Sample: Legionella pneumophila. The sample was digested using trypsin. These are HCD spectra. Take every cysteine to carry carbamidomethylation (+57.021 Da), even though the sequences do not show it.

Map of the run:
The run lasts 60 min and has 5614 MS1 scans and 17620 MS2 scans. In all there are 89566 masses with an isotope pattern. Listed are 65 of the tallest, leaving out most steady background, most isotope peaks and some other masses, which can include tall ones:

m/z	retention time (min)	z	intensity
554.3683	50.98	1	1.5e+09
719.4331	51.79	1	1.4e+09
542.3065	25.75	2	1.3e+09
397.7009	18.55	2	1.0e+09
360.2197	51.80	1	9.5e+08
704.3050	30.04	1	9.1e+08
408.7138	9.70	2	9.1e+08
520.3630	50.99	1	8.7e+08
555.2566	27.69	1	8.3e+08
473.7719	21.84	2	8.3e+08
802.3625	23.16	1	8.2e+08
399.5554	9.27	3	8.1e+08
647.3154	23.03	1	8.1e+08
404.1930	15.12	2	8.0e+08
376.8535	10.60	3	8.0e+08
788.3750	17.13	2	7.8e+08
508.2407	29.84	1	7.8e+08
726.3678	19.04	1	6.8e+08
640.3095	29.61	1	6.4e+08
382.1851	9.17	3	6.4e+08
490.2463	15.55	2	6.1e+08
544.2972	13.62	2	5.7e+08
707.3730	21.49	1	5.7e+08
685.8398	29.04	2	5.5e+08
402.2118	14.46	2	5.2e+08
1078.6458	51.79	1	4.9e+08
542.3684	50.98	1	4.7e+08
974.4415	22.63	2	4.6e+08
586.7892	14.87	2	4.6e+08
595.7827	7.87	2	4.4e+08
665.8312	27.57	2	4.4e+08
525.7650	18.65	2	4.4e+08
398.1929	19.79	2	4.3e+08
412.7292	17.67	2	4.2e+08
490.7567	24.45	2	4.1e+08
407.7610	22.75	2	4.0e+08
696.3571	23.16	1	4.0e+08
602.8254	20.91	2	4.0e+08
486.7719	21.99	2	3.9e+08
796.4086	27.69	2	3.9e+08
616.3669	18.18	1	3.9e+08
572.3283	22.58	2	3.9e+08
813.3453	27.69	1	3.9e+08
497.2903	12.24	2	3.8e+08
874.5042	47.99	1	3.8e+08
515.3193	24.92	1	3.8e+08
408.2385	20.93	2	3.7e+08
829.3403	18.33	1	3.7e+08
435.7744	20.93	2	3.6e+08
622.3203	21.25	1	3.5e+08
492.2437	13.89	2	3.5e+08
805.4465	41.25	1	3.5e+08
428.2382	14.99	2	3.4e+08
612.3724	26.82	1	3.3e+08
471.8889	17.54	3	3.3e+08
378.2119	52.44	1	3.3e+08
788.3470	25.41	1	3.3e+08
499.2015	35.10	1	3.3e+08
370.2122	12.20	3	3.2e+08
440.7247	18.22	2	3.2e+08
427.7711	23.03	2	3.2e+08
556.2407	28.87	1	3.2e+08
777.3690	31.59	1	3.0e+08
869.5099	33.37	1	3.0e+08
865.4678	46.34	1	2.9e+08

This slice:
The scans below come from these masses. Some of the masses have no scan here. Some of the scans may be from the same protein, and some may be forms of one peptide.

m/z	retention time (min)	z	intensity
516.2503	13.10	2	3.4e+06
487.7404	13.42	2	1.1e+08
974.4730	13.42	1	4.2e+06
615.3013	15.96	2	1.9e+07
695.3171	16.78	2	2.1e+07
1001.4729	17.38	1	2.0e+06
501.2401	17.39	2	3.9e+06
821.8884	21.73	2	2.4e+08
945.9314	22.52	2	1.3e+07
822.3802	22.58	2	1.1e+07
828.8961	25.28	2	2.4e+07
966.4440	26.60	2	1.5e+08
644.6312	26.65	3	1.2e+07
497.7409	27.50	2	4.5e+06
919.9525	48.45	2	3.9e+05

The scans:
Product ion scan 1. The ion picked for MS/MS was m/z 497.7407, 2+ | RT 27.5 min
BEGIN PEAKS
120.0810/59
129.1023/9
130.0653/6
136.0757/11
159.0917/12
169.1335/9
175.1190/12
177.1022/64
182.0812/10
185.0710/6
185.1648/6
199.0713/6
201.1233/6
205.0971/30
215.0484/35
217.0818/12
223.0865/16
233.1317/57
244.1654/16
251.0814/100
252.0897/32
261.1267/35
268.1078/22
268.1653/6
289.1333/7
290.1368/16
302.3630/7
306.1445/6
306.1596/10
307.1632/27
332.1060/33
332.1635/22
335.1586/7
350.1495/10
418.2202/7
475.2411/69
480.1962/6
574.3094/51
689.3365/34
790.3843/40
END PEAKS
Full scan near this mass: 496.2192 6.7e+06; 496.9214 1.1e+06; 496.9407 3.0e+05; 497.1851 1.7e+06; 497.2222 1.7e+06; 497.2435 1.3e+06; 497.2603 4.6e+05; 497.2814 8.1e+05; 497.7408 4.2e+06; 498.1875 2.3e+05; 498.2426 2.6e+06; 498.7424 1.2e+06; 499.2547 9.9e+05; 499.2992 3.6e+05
Fragment assignments:
ion	m/z
immonium F	120.0810
immonium W	159.0917
y1	175.1190
a2	177.1022
int TD-H2O	199.0713
b2	205.0971
int TD	217.0818
b3	306.1445
y3	418.2202
y4	475.2411
y5	574.3094
y6	689.3365
y7	790.3843
Best match: GFTDVGGWR
How sure: near certain, 99%

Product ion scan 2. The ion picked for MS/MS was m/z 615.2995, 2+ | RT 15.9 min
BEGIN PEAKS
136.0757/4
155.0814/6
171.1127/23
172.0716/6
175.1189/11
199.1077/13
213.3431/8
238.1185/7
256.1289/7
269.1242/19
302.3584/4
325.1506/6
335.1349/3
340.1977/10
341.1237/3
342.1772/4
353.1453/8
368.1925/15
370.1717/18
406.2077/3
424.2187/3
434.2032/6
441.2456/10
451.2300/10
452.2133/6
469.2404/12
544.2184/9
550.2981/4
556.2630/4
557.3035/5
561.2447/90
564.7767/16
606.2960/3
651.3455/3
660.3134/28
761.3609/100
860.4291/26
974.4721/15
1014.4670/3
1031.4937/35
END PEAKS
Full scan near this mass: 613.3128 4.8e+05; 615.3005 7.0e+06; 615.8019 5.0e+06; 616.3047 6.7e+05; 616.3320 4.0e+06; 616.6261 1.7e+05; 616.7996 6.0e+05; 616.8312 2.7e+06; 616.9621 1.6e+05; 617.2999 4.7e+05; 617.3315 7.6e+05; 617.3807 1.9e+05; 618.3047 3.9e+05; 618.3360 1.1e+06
Fragment assignments:
ion	m/z
int PG	155.0814
a2	171.1127
int GN	172.0716
y1	175.1189
b2	199.1077
b3-H2O	238.1185
b3	256.1289
int PGN	269.1242
a4	342.1772
b4-NH3	353.1453
int PGNV	368.1925
b4	370.1717
a5	441.2456
b5-H2O	451.2300
b5-NH3	452.2133
b5	469.2404
y4-NH3	544.2184
y10-NH3^2	556.2630
y4	561.2447
y10^2	564.7767
parent-H2O^2	606.2960
b7-H2O	651.3455
y5	660.3134
y6	761.3609
y7	860.4291
y8	974.4721
y9-NH3	1014.4670
y9	1031.4937
Best match: TPGNVTVPCER
How sure: near certain, 99%

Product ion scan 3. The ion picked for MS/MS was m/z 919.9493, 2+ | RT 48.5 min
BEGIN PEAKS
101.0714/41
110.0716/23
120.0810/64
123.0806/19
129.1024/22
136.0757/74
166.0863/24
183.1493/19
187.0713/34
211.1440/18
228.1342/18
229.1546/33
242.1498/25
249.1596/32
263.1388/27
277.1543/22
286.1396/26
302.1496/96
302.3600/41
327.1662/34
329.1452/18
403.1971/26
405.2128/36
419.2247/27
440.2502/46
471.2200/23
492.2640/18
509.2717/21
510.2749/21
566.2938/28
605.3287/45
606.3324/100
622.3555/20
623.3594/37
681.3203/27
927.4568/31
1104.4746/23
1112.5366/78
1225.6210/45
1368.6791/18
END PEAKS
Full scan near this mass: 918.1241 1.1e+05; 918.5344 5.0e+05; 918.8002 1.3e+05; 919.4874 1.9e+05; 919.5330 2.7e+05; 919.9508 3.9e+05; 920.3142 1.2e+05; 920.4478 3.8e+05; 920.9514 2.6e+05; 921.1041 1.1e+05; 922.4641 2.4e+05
Fragment assignments:
ion	m/z
immonium Q	101.0714
immonium F	120.0810
y1-H2O	129.1024
b2	187.0713
y4	419.2247
y5	566.2938
y6	681.3203
y8	927.4568
y10	1112.5366
y11	1225.6210
Best match: DAINAELGQFVDFSANK
How sure: very likely, 90%

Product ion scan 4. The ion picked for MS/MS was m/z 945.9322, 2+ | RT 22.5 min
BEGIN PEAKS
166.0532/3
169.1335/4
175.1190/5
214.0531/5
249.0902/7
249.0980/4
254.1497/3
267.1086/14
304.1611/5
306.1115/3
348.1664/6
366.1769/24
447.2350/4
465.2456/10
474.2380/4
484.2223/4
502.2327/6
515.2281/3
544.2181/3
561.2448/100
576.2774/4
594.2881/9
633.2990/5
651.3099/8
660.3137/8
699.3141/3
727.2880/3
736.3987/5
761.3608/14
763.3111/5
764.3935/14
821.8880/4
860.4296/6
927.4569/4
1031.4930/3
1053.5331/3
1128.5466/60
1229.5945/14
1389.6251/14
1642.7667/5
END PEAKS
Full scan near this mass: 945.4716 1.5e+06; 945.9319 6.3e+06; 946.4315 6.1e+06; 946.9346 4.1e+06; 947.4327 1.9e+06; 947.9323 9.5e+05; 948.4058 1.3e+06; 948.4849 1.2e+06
Compared with scan 2, this peptide measures about 661.27 Da heavier. Recurring here: scan 2's y1, y4, y5, y6, y7 and y9.
Fragment assignments:
ion	m/z
y1	175.1190
b2	249.0902
int GPV	254.1497
y2	304.1611
b3	306.1115
a5	474.2380
b5-H2O	484.2223
b5	502.2327
y4-NH3	544.2181
y4	561.2448
y5	660.3137
b7-CH4SO	699.3141
y6	761.3608
b7	763.3111
y15^2	821.8880
y7	860.4296
y9	1031.4930
y10	1128.5466
y11	1229.5945
y12	1389.6251
y15	1642.7667
Best match: TM(ox)GPVCTPGNVTVPCER
How sure: near certain, 99%

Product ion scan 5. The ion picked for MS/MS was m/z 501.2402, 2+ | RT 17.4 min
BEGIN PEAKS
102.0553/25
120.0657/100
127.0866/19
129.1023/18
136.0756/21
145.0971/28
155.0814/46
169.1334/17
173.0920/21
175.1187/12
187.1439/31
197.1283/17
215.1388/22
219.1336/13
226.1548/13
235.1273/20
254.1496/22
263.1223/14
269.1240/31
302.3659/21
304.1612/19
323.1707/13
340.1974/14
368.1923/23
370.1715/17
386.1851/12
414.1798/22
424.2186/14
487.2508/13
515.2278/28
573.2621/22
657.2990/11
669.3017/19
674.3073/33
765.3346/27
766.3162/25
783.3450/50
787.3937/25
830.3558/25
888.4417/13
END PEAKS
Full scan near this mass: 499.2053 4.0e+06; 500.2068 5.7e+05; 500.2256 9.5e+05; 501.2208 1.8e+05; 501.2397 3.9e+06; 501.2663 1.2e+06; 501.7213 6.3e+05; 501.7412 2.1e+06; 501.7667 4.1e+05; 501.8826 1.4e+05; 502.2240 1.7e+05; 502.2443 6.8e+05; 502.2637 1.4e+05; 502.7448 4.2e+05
Fragment assignments:
ion	m/z
y1-H2O	102.0553
y1	120.0657
a2	127.0866
b2	155.0814
int PV-CO	169.1334
int PV	197.1283
y2	219.1336
a3	226.1548
b3	254.1496
int PGN	269.1240
int PGNV	368.1923
int TPGN	370.1715
a4	386.1851
b4	414.1798
y5	487.2508
b5	515.2278
b7	669.3017
b8-H2O	765.3346
b8-NH3	766.3162
b8	783.3450
Best match: GPVCTPGNVT
How sure: near certain, 99%

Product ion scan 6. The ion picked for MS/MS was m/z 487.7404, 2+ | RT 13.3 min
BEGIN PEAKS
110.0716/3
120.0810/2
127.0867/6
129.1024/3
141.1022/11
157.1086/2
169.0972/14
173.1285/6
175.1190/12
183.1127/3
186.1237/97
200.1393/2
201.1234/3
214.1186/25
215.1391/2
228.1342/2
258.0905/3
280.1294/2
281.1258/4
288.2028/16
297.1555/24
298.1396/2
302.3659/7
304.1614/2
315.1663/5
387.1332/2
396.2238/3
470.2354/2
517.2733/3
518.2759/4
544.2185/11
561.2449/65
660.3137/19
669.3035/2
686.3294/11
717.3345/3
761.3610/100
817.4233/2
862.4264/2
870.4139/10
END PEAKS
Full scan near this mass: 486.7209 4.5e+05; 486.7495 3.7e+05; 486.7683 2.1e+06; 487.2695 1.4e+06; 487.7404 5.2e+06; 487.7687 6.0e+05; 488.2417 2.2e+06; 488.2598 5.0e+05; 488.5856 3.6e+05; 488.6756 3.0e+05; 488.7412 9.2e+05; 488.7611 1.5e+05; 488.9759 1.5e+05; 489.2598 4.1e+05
Compared with scan 2, this peptide measures about 255.12 Da lighter. Shared peaks include scan 2's y1, y4, y5 and y6. Moved by the same mass: that scan's b5 to 214.1186 (b2 here).
Fragment assignments:
ion	m/z
y1-H2O	157.1086
int VT-CO	173.1285
y1	175.1190
int VT-H2O	183.1127
a2	186.1237
int VT	201.1234
b2	214.1186
int PC	258.0905
y4^2	281.1258
b3-H2O	297.1555
b3-NH3	298.1396
y2	304.1614
b3	315.1663
int PCE	387.1332
b4-H2O	396.2238
y4-NH3	544.2185
y4	561.2449
y5	660.3137
y6	761.3610
Best match: NVTVPCER
How sure: near certain, 99%

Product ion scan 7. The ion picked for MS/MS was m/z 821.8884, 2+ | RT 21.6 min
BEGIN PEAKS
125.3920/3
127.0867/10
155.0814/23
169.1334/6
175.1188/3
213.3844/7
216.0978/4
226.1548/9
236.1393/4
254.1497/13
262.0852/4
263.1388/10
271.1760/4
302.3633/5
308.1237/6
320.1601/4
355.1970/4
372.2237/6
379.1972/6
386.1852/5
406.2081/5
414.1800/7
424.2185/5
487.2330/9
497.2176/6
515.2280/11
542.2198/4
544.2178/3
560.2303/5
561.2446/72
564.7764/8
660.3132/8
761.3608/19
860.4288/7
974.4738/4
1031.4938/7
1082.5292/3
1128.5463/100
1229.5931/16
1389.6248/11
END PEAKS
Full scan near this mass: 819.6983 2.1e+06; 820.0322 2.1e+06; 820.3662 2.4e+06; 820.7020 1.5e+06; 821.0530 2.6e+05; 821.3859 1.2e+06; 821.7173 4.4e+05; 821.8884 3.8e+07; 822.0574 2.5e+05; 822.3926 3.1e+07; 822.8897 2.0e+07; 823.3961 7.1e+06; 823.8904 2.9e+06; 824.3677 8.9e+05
Compared with scan 2, this peptide measures about 413.18 Da heavier. Recurring here: that scan's y1, y4, y5, y6, y7, y8, y9 and y10^2.
Fragment assignments:
ion	m/z
a2	127.0867
b2	155.0814
y1	175.1188
a3	226.1548
b3-H2O	236.1393
b3	254.1497
int CT	262.0852
a4	386.1852
b4	414.1800
a5	487.2330
b5-H2O	497.2176
b5	515.2280
y4-NH3	544.2178
y4	561.2446
y10^2	564.7764
y5	660.3132
y6	761.3608
y7	860.4288
y8	974.4738
y9	1031.4938
b11	1082.5292
y10	1128.5463
y11	1229.5931
y12	1389.6248
Best match: GPVCTPGNVTVPCER
How sure: near certain, 99%

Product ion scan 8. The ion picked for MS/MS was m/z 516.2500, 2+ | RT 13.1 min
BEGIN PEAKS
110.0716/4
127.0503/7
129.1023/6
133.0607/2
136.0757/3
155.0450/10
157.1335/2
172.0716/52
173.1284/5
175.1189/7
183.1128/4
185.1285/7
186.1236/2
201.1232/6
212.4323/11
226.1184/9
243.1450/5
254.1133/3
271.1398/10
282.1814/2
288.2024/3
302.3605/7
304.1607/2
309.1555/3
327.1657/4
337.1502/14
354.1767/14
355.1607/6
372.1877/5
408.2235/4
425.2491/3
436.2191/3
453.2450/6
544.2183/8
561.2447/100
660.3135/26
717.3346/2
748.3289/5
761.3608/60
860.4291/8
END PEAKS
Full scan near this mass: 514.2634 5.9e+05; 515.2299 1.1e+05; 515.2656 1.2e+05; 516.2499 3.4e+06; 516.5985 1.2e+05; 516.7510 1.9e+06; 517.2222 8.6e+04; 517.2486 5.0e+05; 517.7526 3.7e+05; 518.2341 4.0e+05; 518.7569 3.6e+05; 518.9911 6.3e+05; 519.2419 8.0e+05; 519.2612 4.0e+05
Compared with scan 6, the neutral mass is about 57.02 Da heavier. The peaks in common include that scan's y1, y2, y4, y5 and y6. Moved by the same mass: that scan's b2 to 271.1398 (b3 here), b3 to 372.1877 (b4 here).
Fragment assignments:
ion	m/z
b2-NH3	155.0450
b2	172.0716
int VT-CO	173.1284
y1	175.1189
int VT-H2O	183.1128
int VT	201.1232
a3	243.1450
b3-NH3	254.1133
b3	271.1398
y2	304.1607
b4-H2O	354.1767
b4-NH3	355.1607
b4	372.1877
b5-H2O	453.2450
y4-NH3	544.2183
y4	561.2447
y5	660.3135
y6	761.3608
y7	860.4291
Best match: GNVTVPCER
How sure: near certain, 99%

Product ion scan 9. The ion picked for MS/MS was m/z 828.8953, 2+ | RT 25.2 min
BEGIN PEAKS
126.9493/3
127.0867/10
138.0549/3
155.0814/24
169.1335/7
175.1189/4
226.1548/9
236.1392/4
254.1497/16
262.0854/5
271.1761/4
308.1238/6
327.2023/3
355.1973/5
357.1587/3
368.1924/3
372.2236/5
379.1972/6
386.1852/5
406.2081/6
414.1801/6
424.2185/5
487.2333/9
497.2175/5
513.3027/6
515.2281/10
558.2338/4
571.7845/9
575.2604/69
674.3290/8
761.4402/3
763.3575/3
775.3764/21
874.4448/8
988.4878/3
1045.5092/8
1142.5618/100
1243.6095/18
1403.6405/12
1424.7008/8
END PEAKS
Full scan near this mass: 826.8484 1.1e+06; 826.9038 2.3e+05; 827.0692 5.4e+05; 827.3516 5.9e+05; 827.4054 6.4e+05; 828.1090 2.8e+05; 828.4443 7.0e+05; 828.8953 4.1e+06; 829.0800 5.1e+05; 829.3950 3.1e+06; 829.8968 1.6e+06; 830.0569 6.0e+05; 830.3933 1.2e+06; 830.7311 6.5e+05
Against scan 7, the neutral mass is about 14.01 Da heavier. Shared peaks include scan 7's b2, b3, b4, b5 and y1. Shifted by that mass: scan 7's y4 to 575.2604, y5 to 674.3290, y6 to 775.3764, y7 to 874.4448, y8 to 988.4878.
Fragment assignments:
ion	m/z
a2	127.0867
b2	155.0814
y1	175.1189
a3	226.1548
b3-H2O	236.1392
b3	254.1497
int CT	262.0854
int PVC	357.1587
int PGNV	368.1924
a4	386.1852
b4	414.1801
a5	487.2333
b5-H2O	497.2175
b5	515.2281
y4-NH3	558.2338
y10^2	571.7845
y4	575.2604
y5	674.3290
y6	775.3764
y7	874.4448
y8	988.4878
y9	1045.5092
y10	1142.5618
y11	1243.6095
y12	1403.6405
Best match: GPVCTPGNVTVPCE(me)R
How sure: very likely, 90%

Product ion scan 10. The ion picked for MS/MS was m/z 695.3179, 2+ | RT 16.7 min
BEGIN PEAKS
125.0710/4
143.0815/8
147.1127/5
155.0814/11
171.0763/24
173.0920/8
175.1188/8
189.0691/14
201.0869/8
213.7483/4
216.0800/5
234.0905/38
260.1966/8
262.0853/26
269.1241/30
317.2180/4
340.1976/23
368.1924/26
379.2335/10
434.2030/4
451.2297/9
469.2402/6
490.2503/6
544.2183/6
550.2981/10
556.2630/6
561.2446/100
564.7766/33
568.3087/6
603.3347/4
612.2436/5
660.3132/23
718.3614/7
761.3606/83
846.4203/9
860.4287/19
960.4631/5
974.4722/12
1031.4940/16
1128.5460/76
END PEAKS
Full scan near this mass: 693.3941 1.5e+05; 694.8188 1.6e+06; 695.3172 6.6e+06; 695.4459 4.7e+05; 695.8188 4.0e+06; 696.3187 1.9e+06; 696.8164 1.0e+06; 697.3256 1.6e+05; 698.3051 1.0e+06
Relative to scan 2, the neutral mass is about 160.04 Da heavier. The peaks in common include that scan's y1, y4, y5, y6, y7, y8, y9 and y10^2.
Fragment assignments:
ion	m/z
int PG	155.0814
y1	175.1188
a2	234.0905
b2	262.0853
int PGN	269.1241
int PGNV	368.1924
int PGNVT	469.2402
y4-NH3	544.2183
y10-NH3^2	556.2630
y4	561.2446
y10^2	564.7766
int PGNVTV	568.3087
b6-NH3	612.2436
y5	660.3132
y6	761.3606
y7	860.4287
y8	974.4722
y9	1031.4940
y10	1128.5460
Best match: CTPGNVTVPCER
How sure: near certain, 99%

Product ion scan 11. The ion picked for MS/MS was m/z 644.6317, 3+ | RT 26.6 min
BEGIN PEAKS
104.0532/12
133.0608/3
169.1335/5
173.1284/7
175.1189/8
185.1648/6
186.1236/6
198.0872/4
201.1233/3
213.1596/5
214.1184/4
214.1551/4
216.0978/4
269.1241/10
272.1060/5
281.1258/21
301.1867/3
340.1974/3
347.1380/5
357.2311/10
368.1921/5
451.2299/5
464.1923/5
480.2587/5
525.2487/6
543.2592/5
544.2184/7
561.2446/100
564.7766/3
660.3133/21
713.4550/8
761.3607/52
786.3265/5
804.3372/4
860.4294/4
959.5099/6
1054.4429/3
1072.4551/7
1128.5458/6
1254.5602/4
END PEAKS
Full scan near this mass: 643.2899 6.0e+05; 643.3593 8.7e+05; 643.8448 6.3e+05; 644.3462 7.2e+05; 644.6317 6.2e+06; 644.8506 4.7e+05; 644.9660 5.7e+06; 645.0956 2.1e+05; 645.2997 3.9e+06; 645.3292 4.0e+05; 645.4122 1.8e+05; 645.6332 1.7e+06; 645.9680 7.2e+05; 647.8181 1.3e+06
Against scan 7, this peptide measures about 289.11 Da heavier. Shared peaks include that scan's y1, y4, y5, y6, y7, y10 and y10^2. Shifted by that mass: that scan's b3 to 543.2592 (b6 here), b5 to 804.3372 (b8 here).
Fragment assignments:
ion	m/z
immonium M	104.0532
int VT-CO	173.1284
y1	175.1189
int NV-CO	186.1236
int VT	201.1233
int NV	214.1184
int PGN	269.1241
b3-H2O	272.1060
y4^2	281.1258
b4	347.1380
int PGNV	368.1921
y3	464.1923
b6-H2O	525.2487
b6	543.2592
y4-NH3	544.2184
y4	561.2446
y10^2	564.7766
y5	660.3133
y6	761.3607
b8-H2O	786.3265
b8	804.3372
y7	860.4294
b11-H2O	1054.4429
b11	1072.4551
y10	1128.5458
b13-H2O	1254.5602
Best match: GTMGPVCTPGNVTVPCER
How sure: near certain, 99%

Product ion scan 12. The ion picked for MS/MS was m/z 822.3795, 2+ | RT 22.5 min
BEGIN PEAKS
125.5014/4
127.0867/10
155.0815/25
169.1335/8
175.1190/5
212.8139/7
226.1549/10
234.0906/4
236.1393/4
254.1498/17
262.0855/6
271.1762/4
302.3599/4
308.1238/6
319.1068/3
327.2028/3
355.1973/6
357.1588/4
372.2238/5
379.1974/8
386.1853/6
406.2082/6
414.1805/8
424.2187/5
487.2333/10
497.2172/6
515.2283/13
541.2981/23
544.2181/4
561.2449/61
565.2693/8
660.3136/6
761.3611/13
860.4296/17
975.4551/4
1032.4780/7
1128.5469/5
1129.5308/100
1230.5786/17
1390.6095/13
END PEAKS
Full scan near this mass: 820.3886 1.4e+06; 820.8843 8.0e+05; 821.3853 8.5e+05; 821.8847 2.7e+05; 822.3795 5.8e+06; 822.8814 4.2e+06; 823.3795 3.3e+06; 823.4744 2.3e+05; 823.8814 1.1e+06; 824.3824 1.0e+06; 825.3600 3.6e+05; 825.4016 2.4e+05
Relative to scan 7, the neutral mass is about 0.98 Da heavier. The peaks in common include that scan's b3, b4, b5, y1, y4, y5, y6 and y7. Shifted by that mass, divided by the ion's charge: that scan's y8 to 975.4551, y9 to 1032.4780, y10 to 1129.5308, y10^2 to 565.2693, y11 to 1230.5786.
Fragment assignments:
ion	m/z
a2	127.0867
b2	155.0815
y1	175.1190
a3	226.1549
int CT-CO	234.0906
b3-H2O	236.1393
b3	254.1498
int CT	262.0855
int PVC	357.1588
a4	386.1853
b4	414.1805
a5	487.2333
b5-H2O	497.2172
b5	515.2283
y4-NH3	544.2181
y4	561.2449
y10^2	565.2693
y5	660.3136
y6	761.3611
y7	860.4296
y8	975.4551
y9	1032.4780
y10	1129.5308
y11	1230.5786
y12	1390.6095
Best match: GPVCTPGN(deam)VTVPCER
How sure: near certain, 99%

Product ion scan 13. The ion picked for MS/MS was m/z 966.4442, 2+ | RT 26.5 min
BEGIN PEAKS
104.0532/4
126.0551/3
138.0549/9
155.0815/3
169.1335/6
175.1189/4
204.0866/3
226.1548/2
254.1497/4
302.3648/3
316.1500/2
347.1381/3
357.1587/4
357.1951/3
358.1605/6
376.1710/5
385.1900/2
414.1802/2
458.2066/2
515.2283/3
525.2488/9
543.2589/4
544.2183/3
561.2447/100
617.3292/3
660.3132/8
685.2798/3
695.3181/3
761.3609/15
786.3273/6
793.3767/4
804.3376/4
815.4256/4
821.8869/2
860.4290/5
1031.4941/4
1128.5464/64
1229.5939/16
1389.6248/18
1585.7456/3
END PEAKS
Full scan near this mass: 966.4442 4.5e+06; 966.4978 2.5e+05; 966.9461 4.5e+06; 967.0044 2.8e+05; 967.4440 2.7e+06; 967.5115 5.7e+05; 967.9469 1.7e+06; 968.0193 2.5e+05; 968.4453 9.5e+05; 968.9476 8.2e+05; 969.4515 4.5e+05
Same neutral mass as scan 11, in a different charge state and at about the same time. Shared peaks include scan 11's b6, b8, y1, y4, y5, y6, y7 and y10.
Fragment assignments:
ion	m/z
immonium M	104.0532
int GP	155.0815
y1	175.1189
int GPV	254.1497
b4	347.1381
int PVC	357.1587
int MGPV	385.1900
int GPVC	414.1802
int PVCT	458.2066
b6-H2O	525.2488
b6	543.2589
y4-NH3	544.2183
y4	561.2447
y5	660.3132
b7-H2O	685.2798
y12^2	695.3181
y6	761.3609
b8-H2O	786.3273
y14^2	793.3767
b8	804.3376
y15^2	821.8869
y7	860.4290
y9	1031.4941
y10	1128.5464
y11	1229.5939
y12	1389.6248
y14	1585.7456
Best match: GTMGPVCTPGNVTVPCER
How sure: near certain, 99%

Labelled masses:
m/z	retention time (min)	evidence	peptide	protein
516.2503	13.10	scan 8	GNVTVPCER	Major outer membrane protein (Q5ZRC1)
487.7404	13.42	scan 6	NVTVPCER	Major outer membrane protein (Q5ZRC1)
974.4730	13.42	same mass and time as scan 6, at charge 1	NVTVPCER	Major outer membrane protein (Q5ZRC1)
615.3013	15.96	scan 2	TPGNVTVPCER	Major outer membrane protein (Q5ZRC1)
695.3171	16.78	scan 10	CTPGNVTVPCER	Major outer membrane protein (Q5ZRC1)
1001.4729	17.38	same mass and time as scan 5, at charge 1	GPVCTPGNVT	Major outer membrane protein (Q5ZRC1)
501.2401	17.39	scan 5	GPVCTPGNVT	Major outer membrane protein (Q5ZRC1)
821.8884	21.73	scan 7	GPVCTPGNVTVPCER	Major outer membrane protein (Q5ZRC1)
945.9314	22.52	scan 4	TM(ox)GPVCTPGNVTVPCER	Major outer membrane protein (Q5ZRC1)
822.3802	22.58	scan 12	GPVCTPGN(deam)VTVPCER	Major outer membrane protein (Q5ZRC1)
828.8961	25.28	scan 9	GPVCTPGNVTVPCE(me)R	Major outer membrane protein (Q5ZRC1)
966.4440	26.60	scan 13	GTMGPVCTPGNVTVPCER	Major outer membrane protein (Q5ZRC1)
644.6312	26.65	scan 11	GTMGPVCTPGNVTVPCER	Major outer membrane protein (Q5ZRC1)
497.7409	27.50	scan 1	GFTDVGGWR	a variant or close relative of Major outer membrane protein (Q5ZRC1)
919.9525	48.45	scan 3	DAINAELGQFVDFSANK	a variant or close relative of Major outer membrane protein (Q5ZRC1)

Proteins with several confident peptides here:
- Scans 1, 2, 3, 4, 5, 6, 7, 8, 9, 10, 11, 12 and 13: 10 peptides of Major outer membrane protein (lpg2961, Q5ZRC1) or of its close relatives.